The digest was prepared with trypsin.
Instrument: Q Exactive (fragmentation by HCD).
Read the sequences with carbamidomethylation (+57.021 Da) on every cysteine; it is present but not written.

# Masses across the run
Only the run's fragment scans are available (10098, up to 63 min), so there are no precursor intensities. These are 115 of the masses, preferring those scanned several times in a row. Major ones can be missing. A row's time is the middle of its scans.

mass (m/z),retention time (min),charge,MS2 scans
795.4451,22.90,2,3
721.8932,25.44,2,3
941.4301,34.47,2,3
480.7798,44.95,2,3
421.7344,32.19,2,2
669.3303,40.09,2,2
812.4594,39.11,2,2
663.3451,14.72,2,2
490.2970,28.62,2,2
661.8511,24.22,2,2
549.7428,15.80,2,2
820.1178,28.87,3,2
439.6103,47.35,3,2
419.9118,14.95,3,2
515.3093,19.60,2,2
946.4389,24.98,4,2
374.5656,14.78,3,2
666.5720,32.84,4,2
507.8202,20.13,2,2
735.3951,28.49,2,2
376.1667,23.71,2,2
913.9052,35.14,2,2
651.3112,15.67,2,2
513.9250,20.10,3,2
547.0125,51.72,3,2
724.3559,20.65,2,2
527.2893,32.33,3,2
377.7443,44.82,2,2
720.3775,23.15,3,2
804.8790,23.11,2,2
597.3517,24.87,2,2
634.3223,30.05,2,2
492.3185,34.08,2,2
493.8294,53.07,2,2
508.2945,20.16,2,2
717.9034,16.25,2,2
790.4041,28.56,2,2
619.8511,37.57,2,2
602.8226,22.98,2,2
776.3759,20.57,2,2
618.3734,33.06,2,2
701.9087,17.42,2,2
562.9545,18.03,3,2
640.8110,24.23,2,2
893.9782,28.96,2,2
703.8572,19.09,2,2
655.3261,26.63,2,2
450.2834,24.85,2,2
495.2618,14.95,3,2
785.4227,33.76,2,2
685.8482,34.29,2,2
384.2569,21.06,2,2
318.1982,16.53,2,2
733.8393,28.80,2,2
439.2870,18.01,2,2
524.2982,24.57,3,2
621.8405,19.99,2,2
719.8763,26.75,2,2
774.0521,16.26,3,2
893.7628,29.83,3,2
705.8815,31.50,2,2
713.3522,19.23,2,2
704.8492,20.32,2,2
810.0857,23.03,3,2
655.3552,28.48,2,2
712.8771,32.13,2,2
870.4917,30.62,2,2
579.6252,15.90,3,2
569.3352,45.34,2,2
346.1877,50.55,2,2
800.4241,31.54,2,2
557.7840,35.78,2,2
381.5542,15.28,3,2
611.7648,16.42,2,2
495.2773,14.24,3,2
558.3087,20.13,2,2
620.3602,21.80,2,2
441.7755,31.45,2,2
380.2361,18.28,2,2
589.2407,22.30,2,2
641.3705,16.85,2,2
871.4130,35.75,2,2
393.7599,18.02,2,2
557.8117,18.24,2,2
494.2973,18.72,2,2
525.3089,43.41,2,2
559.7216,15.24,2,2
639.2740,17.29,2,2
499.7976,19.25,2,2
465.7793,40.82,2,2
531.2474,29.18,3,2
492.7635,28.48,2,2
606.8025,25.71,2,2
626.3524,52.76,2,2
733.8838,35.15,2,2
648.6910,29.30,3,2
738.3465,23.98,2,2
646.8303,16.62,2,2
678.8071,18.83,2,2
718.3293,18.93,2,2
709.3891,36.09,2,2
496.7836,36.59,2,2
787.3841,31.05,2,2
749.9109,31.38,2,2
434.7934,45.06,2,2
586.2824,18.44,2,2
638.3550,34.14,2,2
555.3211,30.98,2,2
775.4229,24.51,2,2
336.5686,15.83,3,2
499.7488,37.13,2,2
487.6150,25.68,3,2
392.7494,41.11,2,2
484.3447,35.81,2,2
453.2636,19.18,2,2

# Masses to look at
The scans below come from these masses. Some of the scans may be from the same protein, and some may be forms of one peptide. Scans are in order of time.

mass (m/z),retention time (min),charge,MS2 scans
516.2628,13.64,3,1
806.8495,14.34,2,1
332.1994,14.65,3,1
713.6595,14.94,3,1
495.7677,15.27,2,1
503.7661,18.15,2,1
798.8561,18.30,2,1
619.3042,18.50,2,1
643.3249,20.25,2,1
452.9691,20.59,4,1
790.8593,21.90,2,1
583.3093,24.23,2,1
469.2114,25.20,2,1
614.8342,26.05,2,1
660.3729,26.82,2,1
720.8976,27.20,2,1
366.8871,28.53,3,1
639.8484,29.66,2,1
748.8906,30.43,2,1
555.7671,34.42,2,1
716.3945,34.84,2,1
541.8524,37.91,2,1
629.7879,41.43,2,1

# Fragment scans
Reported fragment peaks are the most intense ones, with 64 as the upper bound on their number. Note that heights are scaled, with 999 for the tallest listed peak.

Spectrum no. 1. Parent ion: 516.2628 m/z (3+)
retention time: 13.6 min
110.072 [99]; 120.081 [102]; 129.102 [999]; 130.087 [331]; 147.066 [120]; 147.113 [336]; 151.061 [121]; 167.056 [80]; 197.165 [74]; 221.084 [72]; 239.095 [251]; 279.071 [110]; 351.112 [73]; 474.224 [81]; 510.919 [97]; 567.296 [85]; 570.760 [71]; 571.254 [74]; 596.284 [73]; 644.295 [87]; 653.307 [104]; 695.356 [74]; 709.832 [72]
Candidates, best first: {"KLDKDDHQCFIK": "99%"}
Ions assigned: immonium H (110.072), immonium F (120.081), y(1)-H2O (129.102), y(1)-NH3 (130.087), y(1) (147.113), y(7)^2+ (474.224), y(4) (567.296), b(9)^2+ (570.760), b(10)^2+ (644.295), y(10)^2+ (653.307), y(5) (695.356)

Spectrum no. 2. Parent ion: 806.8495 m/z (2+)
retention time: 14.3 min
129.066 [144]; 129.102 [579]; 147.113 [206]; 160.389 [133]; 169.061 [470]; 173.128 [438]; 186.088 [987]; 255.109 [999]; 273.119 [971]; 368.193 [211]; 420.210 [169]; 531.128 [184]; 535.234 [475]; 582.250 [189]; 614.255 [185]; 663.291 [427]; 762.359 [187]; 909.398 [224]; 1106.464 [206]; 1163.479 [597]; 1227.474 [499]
Candidates, best first: {"GQSLGGGM(ox)M(ox)VQDDSAK": "90%"}
Ions assigned: y(1)-H2O (129.102), y(1) (147.113), b(2)-NH3 (169.061), b(2) (186.088), b(3)-H2O (255.109), b(3) (273.119), b(4)-H2O (368.193), y(4) (420.210), y(5) (535.234), y(12)-CH4SO^2+ (582.250), y(12)^2+ (614.255), y(6) (663.291), y(7) (762.359), y(8) (909.398)

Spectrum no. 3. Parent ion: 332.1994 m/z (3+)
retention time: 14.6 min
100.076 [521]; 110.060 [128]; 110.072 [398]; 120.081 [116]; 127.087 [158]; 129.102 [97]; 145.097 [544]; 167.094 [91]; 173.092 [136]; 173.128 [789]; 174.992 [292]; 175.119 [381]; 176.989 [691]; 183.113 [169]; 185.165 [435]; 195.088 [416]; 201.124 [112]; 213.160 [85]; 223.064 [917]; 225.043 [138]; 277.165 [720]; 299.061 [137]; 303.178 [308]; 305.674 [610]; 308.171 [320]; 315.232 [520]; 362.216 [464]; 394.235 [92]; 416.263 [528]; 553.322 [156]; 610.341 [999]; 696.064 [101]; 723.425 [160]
Candidates, best first: {"ATVLGHIQR": "99%"}
Ions assigned: immonium H (110.072), a(2) (145.097), internal GH-CO (167.094), b(2) (173.092), internal TV-CO (173.128), y(1) (175.119), internal TV-H2O (183.113), internal VL-CO (185.165), internal GH (195.088), internal TV (201.124), internal VL (213.160), y(4)^2+ (277.165), y(2) (303.178), y(5)^2+ (305.674), internal LGH (308.171), y(6)^2+ (362.216), y(3) (416.263), y(4) (553.322), y(5) (610.341), y(6) (723.425)

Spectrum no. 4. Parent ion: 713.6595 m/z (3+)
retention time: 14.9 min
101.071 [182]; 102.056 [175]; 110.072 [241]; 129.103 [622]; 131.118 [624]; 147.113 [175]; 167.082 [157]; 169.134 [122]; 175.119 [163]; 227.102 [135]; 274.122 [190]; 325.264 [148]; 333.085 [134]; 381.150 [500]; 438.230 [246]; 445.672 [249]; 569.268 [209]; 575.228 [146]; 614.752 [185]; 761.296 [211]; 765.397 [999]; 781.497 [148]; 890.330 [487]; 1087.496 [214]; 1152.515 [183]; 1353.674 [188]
Candidates, best first: {"HGHNEADEPSATQPVMYQK": "90%"}
Ions assigned: immonium Q (101.071), immonium E (102.056), immonium H (110.072), y(1)-H2O (129.103), y(1) (147.113), internal EP (227.102), b(7)^2+ (381.150), y(3) (438.230), b(8)^2+ (445.672), y(4) (569.268), b(5) (575.228), b(12)-H2O^2+ (614.752), b(7) (761.296), y(6) (765.397), b(8) (890.330)

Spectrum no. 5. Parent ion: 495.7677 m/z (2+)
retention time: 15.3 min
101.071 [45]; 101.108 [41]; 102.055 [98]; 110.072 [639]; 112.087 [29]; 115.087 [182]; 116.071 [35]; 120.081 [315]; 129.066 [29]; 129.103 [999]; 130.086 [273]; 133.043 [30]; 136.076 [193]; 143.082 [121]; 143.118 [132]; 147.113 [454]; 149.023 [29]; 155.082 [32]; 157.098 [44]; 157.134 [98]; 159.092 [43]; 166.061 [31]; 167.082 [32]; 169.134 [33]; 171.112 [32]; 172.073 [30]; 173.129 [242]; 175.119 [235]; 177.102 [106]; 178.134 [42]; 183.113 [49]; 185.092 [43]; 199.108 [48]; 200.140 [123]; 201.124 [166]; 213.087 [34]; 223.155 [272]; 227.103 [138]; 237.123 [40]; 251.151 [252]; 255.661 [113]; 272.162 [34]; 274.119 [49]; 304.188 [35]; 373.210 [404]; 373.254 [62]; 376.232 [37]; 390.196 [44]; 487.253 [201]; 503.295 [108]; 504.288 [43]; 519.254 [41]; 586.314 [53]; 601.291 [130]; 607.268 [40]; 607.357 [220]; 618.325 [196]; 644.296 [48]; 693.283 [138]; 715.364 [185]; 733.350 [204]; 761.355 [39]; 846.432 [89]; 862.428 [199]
Candidates, best first: {"KFDINPEK": "98%"}
Ions assigned: a(1) (101.108), immonium E (102.055), immonium F (120.081), y(1)-H2O (129.103), y(1)-NH3 (130.086), y(1) (147.113), y(3) (373.210), y(4) (487.253), b(4) (504.288), b(5)-NH3 (601.291), b(5) (618.325), b(6) (715.364), y(7) (862.428)

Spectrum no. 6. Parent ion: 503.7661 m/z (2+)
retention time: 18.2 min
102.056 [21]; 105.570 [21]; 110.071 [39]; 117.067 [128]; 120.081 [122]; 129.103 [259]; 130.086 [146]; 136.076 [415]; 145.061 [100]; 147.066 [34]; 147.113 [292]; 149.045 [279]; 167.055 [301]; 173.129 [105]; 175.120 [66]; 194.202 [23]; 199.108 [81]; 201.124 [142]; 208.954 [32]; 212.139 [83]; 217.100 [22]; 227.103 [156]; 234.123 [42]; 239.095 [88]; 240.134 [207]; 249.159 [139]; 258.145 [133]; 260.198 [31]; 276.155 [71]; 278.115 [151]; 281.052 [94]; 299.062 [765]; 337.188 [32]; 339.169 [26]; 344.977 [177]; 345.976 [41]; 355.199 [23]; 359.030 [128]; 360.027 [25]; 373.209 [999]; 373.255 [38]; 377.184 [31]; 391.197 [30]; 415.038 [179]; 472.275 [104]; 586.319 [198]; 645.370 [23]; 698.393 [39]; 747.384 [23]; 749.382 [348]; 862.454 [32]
Candidates, best first: {"GSLYNVPEK": "99%"}
Ions assigned: immonium E (102.056), a(2) (117.067), y(1)-H2O (129.103), y(1)-NH3 (130.086), immonium Y (136.076), b(2) (145.061), y(1) (147.113), internal SL-CO (173.129), internal PE-CO (199.108), internal SL (201.124), internal PE (227.103), b(3)-H2O (240.134), b(3) (258.145), y(2) (276.155), internal YN (278.115), y(3)-H2O (355.199), y(3) (373.209), internal YNV (377.184), internal LYN (391.197), y(4) (472.275), y(5) (586.319), y(6) (749.382)

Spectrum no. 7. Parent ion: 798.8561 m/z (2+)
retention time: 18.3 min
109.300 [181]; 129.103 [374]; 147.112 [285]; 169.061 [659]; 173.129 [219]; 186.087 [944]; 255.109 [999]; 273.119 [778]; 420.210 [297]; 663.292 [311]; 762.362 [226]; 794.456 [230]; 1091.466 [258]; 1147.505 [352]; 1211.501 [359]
Candidates, best first: {"GQSLGGGM(ox)MVQDDSAK": "45%", "GQSLGGGMM(ox)VQDDSAK": "45%"}
The doubt is over which residue is modified.
Ions assigned for the leading candidate: y(1)-H2O (129.103), y(1) (147.112), b(2)-NH3 (169.061), b(2) (186.087), b(3)-H2O (255.109), b(3) (273.119), y(4) (420.210), y(6) (663.292), y(7) (762.362), y(12)-CH4SO (1147.505), y(12) (1211.501)

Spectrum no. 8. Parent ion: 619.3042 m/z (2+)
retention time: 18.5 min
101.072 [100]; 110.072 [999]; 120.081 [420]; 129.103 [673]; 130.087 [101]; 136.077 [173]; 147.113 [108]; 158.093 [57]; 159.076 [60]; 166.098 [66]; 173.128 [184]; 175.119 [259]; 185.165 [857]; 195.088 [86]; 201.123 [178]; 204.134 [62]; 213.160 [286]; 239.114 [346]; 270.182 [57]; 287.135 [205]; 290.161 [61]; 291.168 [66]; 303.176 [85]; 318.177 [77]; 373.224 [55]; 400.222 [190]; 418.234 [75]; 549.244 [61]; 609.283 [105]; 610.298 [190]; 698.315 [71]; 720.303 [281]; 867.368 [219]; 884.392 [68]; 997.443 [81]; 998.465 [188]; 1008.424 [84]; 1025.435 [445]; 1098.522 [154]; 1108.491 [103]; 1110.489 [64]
Candidates, best first: {"VLGTFGNCANGK": "99%"}
Ions assigned: immonium F (120.081), y(1)-H2O (129.103), y(1)-NH3 (130.087), y(1) (147.113), internal GT (159.076), a(2) (185.165), y(2) (204.134), b(2) (213.160), b(3) (270.182), y(3) (318.177), y(5) (549.244), parent-H2O^2+ (610.298), y(7) (720.303), y(8) (867.368), y(10)-NH3 (1008.424), y(10) (1025.435)

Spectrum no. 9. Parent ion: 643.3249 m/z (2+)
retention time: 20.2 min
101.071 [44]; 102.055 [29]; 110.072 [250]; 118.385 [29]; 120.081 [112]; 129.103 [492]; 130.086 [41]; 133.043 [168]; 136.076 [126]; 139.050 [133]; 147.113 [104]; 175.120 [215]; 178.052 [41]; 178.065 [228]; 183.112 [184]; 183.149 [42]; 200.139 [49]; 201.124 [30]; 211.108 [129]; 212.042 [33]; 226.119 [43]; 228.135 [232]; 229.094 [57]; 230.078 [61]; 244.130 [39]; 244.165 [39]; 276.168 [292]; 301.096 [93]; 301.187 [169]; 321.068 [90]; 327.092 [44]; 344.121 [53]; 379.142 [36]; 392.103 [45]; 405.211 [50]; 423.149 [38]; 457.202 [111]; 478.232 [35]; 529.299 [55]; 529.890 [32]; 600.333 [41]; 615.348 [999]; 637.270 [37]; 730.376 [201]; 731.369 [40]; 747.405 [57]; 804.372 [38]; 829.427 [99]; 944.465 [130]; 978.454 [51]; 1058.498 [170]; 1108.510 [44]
Candidates, best first: {"LNNDVDPIETR": "99%"}
Ions assigned: immonium E (102.055), y(1) (175.120), a(2) (200.139), b(2)-NH3 (211.108), b(2) (228.135), internal NN (229.094), internal ND (230.078), y(2) (276.168), internal NND (344.121), y(3) (405.211), b(4) (457.202), y(5) (615.348), y(6) (730.376), y(8) (944.465)

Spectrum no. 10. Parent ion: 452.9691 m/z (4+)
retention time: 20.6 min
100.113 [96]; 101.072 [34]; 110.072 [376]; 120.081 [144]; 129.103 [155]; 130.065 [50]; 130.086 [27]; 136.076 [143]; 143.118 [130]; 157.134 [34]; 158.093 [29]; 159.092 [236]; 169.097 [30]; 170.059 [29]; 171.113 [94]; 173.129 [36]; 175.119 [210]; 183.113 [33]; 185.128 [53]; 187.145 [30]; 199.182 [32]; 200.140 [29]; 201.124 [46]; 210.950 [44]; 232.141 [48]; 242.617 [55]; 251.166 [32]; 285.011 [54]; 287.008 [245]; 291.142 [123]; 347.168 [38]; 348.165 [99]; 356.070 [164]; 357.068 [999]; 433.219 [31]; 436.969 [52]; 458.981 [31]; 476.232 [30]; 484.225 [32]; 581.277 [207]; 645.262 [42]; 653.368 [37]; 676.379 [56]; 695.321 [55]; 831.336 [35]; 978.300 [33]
Candidates, best first: {"M(ox)DRPEWIAVNPHDGR": "98%"}
Ions assigned: immonium H (110.072), y(1)-NH3 (158.093), immonium W (159.092), y(1) (175.119), y(2) (232.141), y(4)^2+ (242.617), y(5)^2+ (291.142), y(3) (347.168), y(6)^2+ (348.165), y(8)^2+ (433.219), parent-CH4SO^4+ (436.969), y(4) (484.225), y(5) (581.277), b(5) (645.262), y(6) (695.321), b(6) (831.336)

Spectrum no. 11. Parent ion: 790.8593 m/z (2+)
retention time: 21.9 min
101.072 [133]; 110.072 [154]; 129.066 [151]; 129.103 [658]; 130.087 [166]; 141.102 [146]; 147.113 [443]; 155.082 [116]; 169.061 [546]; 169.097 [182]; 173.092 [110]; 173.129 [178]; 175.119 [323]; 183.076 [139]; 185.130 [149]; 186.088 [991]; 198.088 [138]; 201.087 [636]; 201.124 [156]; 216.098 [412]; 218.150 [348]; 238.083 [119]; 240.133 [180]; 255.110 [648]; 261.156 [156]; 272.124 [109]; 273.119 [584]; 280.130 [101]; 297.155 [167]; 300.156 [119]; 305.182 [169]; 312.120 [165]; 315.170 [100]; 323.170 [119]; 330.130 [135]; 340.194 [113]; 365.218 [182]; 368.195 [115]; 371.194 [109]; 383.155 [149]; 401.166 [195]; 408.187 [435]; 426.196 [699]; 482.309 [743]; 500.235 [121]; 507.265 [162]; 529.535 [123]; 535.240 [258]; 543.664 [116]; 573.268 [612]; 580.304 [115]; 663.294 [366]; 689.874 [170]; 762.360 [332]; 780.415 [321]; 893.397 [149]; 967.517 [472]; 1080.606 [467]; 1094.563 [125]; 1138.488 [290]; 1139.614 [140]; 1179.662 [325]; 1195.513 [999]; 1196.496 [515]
Compared with scan 2, this peptide measures about 31.98 Da lighter. Recurring here: that scan's b(2), b(3), y(1), y(5), y(6) and y(7).
Candidates, best first: {"GQSLGGGMMVQDDSAK": "99%"}
Ions assigned: immonium Q (101.072), y(1)-H2O (129.103), y(1)-NH3 (130.087), y(1) (147.113), b(2)-NH3 (169.061), b(2) (186.088), internal QS-H2O (198.088), y(2)-NH3 (201.124), internal QS (216.098), y(2) (218.150), b(3)-H2O (255.110), b(3) (273.119), y(3) (305.182), b(4)-H2O (368.195), b(5)-NH3 (426.196), y(5) (535.240), y(6) (663.294), y(7) (762.360), y(8) (893.397), y(11) (1138.488), y(12) (1195.513)

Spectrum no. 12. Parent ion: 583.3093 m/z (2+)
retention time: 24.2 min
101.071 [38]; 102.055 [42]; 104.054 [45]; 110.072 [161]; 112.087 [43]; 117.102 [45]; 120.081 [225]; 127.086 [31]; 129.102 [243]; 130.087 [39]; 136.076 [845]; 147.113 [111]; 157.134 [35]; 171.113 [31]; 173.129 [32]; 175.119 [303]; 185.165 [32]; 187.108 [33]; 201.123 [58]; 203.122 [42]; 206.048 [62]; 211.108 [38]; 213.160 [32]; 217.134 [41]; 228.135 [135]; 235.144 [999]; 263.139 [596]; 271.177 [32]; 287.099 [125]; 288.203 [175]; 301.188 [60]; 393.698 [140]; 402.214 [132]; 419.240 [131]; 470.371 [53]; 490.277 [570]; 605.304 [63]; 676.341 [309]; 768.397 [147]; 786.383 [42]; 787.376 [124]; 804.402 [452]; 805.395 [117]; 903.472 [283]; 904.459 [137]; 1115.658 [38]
Candidates, best first: {"VYVQADAPFR": "90%"}
Ions assigned: immonium Q (101.071), immonium R-NH3 (112.087), immonium F (120.081), immonium Y (136.076), y(1) (175.119), internal VQ (228.135), a(2) (235.144), b(2) (263.139), y(7)-H2O^2+ (393.698), y(3)-NH3 (402.214), y(3) (419.240), y(4) (490.277), y(5) (605.304), y(7)-H2O (786.383), y(7)-NH3 (787.376), y(7) (804.402), y(8) (903.472)

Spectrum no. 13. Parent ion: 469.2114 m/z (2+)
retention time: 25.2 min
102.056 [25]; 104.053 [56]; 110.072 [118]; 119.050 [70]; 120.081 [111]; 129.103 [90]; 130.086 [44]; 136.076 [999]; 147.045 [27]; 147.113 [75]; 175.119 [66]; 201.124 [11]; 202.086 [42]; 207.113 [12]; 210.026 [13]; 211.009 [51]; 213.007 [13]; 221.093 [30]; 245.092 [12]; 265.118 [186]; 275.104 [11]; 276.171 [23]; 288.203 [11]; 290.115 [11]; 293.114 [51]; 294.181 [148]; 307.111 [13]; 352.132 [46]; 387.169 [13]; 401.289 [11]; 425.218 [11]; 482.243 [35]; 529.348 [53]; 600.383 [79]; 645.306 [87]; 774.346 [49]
Candidates, best first: {"YEYGMFK": "99%"}
Ions assigned: immonium E (102.056), immonium M (104.053), immonium F (120.081), y(1)-H2O (129.103), y(1)-NH3 (130.086), immonium Y (136.076), y(1) (147.113), internal YG (221.093), a(2) (265.118), b(2)-H2O (275.104), y(2)-H2O (276.171), b(2) (293.114), y(2) (294.181), internal YGM (352.132), y(3) (425.218), y(4) (482.243), y(5) (645.306), y(6) (774.346)

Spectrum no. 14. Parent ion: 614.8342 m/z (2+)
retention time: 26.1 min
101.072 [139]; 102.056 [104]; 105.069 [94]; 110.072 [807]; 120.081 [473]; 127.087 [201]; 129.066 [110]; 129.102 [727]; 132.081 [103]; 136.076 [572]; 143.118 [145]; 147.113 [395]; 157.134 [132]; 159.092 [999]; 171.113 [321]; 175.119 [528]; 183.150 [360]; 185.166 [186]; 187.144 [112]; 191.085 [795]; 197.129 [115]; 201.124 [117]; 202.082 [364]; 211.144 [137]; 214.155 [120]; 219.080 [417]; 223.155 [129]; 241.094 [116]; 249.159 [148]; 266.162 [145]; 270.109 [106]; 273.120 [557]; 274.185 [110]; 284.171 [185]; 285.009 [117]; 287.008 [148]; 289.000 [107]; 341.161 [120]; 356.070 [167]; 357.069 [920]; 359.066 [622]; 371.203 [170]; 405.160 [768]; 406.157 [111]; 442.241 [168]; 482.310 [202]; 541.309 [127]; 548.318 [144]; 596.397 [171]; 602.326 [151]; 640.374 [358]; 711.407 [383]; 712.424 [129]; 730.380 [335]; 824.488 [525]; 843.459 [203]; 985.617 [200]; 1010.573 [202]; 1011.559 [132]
Candidates, best first: {"M(ox)AWLAVVASHK": "99%"}
Ions assigned: immonium H (110.072), y(1)-H2O (129.102), y(1) (147.113), immonium W (159.092), a(2) (191.085), b(2) (219.080), y(2)-H2O (266.162), y(2) (284.171), b(3)-CH4SO (341.161), y(3) (371.203), b(3) (405.160), y(4) (442.241), y(5) (541.309), y(6) (640.374), y(7) (711.407), y(8) (824.488), y(9) (1010.573)

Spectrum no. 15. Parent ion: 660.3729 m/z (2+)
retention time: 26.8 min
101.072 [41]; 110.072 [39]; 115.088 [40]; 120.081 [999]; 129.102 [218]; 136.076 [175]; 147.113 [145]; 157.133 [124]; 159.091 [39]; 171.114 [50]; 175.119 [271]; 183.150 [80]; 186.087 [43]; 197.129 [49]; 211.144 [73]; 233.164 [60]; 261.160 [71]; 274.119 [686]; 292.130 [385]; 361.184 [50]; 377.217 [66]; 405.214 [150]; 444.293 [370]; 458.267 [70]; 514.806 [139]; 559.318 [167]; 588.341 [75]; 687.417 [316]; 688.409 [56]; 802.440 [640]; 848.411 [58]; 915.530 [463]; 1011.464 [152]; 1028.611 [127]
Candidates, best first: {"GSFLIDKD(me)GVVR": "70%", "other": "30%"}
Ions assigned: immonium F (120.081), y(1) (175.119), internal FL-CO (233.164), internal FL (261.160), b(3)-H2O (274.119), b(3) (292.130), a(4) (377.217), b(4) (405.214), y(8)^2+ (458.267), y(9)^2+ (514.806), y(5) (559.318), y(10)^2+ (588.341), y(6) (687.417), y(7) (802.440), y(8) (915.530), y(9) (1028.611)

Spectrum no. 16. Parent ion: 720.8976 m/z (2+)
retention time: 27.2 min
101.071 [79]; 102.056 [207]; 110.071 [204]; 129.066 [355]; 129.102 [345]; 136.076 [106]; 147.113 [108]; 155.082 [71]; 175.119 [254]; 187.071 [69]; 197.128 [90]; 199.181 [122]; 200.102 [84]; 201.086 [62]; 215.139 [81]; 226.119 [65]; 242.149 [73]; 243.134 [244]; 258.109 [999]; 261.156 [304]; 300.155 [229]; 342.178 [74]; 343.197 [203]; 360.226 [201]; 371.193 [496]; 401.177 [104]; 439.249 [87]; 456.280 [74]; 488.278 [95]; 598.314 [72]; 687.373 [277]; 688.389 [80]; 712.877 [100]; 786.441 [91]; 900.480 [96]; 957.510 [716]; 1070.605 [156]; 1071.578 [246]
Candidates, best first: {"AGELIGNVAQQVGGK": "99%"}
Ions assigned: a(2) (101.071), immonium E (102.056), b(2) (129.066), y(1)-H2O (129.102), y(1) (147.113), internal GE (187.071), internal AQ (200.102), internal EL-CO (215.139), internal EL (243.134), b(3) (258.109), y(3) (261.156), internal GEL (300.155), internal GNVA (342.178), y(4)-NH3 (343.197), y(4) (360.226), b(4) (371.193), y(5) (488.278), y(7) (687.373), y(8) (786.441), y(9) (900.480), y(10) (957.510), y(11) (1070.605)

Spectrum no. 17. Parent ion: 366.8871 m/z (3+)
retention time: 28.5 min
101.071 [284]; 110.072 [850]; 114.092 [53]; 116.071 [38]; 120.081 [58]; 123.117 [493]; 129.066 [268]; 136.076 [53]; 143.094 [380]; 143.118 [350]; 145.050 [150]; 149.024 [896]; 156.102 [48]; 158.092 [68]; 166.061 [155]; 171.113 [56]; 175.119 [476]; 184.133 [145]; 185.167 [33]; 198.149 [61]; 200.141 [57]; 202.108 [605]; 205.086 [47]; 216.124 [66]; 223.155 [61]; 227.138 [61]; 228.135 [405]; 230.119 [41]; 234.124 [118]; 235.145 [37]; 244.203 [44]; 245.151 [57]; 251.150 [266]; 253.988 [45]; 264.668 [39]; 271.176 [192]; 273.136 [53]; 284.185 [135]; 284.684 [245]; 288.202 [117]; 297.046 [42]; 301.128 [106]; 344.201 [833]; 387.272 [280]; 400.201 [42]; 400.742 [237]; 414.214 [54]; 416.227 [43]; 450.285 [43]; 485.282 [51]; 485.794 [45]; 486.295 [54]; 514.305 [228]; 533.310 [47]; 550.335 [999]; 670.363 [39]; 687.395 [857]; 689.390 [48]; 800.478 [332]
Candidates, best first: {"AGIGIN(deam)AGRIR": "80%", "other": "20%"}
Ions assigned: a(2) (101.071), b(2) (129.066), y(1)-NH3 (158.092), y(1) (175.119), internal GIG (228.135), y(2)-NH3 (271.176), y(2) (288.202), y(6)^2+ (344.201), y(7)^2+ (400.742), y(9)^2+ (485.794), y(9)^2+ 13C (486.295), y(10)^2+ (514.305), y(6)-NH3 (670.363), y(6) (687.395), y(7) (800.478)

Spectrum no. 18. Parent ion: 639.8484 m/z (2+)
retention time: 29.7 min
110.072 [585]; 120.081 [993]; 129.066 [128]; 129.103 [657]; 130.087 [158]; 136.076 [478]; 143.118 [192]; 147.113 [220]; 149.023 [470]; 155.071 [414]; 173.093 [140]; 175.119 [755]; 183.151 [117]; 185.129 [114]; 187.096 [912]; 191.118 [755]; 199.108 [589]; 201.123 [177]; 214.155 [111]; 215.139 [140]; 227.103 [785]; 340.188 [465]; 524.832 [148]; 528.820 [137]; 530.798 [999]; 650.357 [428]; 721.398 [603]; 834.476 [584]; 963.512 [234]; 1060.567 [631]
Candidates, best first: {"AFPELAAEFKR": "99%"}
Ions assigned: immonium F (120.081), y(1) (175.119), internal LA (185.129), a(2) (191.118), internal PE-CO (199.108), internal PE (227.103), y(9)^2+ (530.798), y(5) (650.357), y(6) (721.398), y(7) (834.476), y(8) (963.512), y(9) (1060.567)

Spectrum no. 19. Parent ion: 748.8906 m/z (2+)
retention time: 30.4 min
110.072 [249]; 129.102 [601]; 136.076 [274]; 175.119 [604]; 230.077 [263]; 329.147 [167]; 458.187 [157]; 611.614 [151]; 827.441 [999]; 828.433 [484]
Candidates, best first: {"DNVELVPIGQAEGR": "90%"}
Ions assigned: y(1) (175.119), b(2) (230.077), b(3) (329.147), b(4) (458.187), y(8) (827.441)

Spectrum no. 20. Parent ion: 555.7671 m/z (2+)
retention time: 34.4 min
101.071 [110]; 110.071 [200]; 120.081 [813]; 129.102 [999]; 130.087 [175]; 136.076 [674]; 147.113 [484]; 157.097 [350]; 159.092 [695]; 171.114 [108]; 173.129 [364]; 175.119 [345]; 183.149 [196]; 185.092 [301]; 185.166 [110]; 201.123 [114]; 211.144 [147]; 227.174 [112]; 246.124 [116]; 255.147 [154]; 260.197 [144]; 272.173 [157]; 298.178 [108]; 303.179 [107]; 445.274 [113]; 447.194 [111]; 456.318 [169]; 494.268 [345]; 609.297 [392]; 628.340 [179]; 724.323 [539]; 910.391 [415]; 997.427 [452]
Candidates, best first: {"LSWDDAFTR": "99%"}
Ions assigned: immonium F (120.081), immonium W (159.092), a(2) (173.129), y(1) (175.119), b(2) (201.123), y(7)-NH3^2+ (447.194), y(4) (494.268), y(5) (609.297), y(6) (724.323), y(7) (910.391), y(8) (997.427)

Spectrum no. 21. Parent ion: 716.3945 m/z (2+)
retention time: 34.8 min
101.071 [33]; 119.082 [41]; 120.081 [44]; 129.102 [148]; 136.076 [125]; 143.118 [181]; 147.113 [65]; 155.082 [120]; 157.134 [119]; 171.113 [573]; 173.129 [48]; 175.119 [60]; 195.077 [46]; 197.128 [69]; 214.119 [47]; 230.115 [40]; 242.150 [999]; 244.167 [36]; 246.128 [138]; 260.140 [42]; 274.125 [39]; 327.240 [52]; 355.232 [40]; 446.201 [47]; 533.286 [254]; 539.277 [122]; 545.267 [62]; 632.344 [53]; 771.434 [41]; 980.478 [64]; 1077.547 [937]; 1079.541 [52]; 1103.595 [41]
Candidates, best first: {"AVAIPGYQVPFGGR": "99%"}
Ions assigned: immonium Q (101.071), immonium F (120.081), immonium Y (136.076), a(2) (143.118), internal PG (155.082), b(2) (171.113), y(1) (175.119), internal VP (197.128), b(3) (242.150), a(4) (327.240), b(4) (355.232), internal PGYQ (446.201), y(5) (533.286), y(10)^2+ (539.277), y(6) (632.344), y(10) (1077.547)

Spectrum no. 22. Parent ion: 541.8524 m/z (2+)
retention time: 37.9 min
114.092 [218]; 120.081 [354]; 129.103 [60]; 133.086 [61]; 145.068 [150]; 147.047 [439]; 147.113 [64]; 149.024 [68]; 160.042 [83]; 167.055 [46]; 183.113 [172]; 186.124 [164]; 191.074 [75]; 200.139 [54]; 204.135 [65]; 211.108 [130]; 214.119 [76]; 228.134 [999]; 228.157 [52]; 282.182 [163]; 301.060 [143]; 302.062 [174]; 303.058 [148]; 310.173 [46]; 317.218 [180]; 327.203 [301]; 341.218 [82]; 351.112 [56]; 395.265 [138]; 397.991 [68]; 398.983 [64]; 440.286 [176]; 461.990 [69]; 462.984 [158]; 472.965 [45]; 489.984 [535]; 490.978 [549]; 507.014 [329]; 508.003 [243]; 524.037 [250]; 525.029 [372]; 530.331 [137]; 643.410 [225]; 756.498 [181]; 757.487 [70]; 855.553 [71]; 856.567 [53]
Candidates, best first: {"LNVLINVLGK": "99%"}
Ions assigned: y(1)-H2O (129.103), y(1) (147.113), y(2)-H2O (186.124), a(2) (200.139), y(2) (204.135), b(2)-NH3 (211.108), b(2) (228.134), b(3)-NH3 (310.173), y(3) (317.218), b(3) (327.203), internal LIN (341.218), b(4) (440.286), y(5) (530.331), y(6) (643.410), y(7) (756.498)

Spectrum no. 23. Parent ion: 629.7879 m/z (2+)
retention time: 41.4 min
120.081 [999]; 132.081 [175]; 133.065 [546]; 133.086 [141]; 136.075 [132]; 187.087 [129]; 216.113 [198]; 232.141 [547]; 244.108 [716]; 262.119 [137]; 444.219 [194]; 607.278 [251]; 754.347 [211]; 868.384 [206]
Candidates, best first: {"GWFNFYPDGR": "99%"}
Ions assigned: immonium F (120.081), immonium Y (136.075), a(2) (216.113), y(2) (232.141), b(2) (244.108), internal FN (262.119), y(4) (444.219), y(5) (607.278), y(6) (754.347), y(7) (868.384)

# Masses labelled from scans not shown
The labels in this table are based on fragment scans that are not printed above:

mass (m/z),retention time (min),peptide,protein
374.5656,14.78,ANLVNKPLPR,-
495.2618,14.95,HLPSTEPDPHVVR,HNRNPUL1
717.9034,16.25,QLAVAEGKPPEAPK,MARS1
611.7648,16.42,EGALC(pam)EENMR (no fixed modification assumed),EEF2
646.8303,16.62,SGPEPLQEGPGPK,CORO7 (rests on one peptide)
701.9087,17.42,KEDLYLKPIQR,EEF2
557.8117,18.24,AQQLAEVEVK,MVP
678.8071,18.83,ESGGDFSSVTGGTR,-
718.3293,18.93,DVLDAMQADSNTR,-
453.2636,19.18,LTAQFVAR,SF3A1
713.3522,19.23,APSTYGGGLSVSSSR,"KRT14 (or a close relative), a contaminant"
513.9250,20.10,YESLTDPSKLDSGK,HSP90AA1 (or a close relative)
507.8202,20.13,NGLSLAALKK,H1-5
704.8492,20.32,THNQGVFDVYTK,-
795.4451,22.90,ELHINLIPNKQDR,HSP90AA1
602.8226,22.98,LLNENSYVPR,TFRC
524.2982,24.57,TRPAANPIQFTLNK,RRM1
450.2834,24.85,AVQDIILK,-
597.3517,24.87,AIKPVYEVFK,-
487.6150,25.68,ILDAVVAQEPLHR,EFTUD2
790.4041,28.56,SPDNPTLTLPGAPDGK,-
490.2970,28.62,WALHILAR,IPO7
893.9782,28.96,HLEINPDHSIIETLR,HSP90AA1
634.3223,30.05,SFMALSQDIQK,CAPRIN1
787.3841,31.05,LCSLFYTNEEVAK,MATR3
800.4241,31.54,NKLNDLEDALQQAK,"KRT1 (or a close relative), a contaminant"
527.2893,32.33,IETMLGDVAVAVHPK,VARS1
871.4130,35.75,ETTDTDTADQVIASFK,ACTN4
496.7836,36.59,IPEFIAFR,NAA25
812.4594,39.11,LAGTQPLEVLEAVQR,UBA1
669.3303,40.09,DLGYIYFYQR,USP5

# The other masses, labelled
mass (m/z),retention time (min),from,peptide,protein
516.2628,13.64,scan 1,KLDKDDHQCFIK,-
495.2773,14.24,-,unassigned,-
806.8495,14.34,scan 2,GQSLGGGM(ox)M(ox)VQDDSAK,-
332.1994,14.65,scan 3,ATVLGHIQR,-
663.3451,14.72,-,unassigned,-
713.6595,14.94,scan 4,HGHNEADEPSATQPVMYQK,-
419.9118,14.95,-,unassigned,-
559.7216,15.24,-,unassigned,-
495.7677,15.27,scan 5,KFDINPEK,-
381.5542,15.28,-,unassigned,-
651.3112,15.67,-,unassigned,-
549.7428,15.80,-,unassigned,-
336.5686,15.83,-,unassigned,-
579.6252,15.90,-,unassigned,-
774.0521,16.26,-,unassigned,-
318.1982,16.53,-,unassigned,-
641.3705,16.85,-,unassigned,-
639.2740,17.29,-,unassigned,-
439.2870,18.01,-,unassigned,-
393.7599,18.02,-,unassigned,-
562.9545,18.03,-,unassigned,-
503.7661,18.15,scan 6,GSLYNVPEK,-
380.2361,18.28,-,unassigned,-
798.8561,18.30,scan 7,GQSLGGGM(ox)MVQDDSAK (site uncertain),-
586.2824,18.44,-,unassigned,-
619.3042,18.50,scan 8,VLGTFGNCANGK,-
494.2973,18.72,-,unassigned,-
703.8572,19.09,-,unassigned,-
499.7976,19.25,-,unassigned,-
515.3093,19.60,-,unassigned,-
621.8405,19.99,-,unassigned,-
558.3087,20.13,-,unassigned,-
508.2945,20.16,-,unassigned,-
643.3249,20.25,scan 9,LNNDVDPIETR,-
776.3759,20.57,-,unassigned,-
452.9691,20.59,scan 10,M(ox)DRPEWIAVNPHDGR,-
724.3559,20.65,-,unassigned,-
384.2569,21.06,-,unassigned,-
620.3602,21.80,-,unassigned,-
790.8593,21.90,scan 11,GQSLGGGMMVQDDSAK,-
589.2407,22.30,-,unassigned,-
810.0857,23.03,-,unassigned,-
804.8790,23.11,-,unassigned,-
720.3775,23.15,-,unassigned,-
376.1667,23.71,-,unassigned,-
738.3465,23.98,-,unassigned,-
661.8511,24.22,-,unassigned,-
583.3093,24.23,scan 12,VYVQADAPFR,-
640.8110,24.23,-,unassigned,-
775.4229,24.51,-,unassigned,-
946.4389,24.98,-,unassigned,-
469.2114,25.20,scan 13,YEYGMFK,-
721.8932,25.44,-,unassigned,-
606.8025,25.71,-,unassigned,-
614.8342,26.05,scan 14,M(ox)AWLAVVASHK,-
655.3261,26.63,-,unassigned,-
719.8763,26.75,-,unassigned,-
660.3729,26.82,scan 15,GSFLIDKD(me)GVVR (uncertain),-
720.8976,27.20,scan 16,AGELIGNVAQQVGGK,-
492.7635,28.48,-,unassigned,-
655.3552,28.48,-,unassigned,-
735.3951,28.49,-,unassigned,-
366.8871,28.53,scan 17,AGIGIN(deam)AGRIR (uncertain),-
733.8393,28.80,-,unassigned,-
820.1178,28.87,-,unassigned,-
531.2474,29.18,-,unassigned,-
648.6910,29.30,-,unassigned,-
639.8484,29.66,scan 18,AFPELAAEFKR,-
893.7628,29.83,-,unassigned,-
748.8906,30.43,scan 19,DNVELVPIGQAEGR,-
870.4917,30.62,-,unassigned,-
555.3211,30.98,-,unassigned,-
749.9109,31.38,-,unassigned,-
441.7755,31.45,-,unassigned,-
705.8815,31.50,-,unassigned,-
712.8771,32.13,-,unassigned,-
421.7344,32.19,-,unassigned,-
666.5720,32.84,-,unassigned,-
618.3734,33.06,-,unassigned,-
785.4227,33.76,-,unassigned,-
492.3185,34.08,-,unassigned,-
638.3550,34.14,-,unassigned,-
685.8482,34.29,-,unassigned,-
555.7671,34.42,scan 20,LSWDDAFTR,-
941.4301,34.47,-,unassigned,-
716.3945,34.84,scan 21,AVAIPGYQVPFGGR,-
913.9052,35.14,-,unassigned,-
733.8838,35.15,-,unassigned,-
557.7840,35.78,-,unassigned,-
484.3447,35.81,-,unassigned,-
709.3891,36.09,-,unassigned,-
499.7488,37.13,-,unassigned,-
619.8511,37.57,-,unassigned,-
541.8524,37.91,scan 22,LNVLINVLGK,-
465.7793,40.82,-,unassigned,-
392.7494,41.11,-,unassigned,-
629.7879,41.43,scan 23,GWFNFYPDGR,-
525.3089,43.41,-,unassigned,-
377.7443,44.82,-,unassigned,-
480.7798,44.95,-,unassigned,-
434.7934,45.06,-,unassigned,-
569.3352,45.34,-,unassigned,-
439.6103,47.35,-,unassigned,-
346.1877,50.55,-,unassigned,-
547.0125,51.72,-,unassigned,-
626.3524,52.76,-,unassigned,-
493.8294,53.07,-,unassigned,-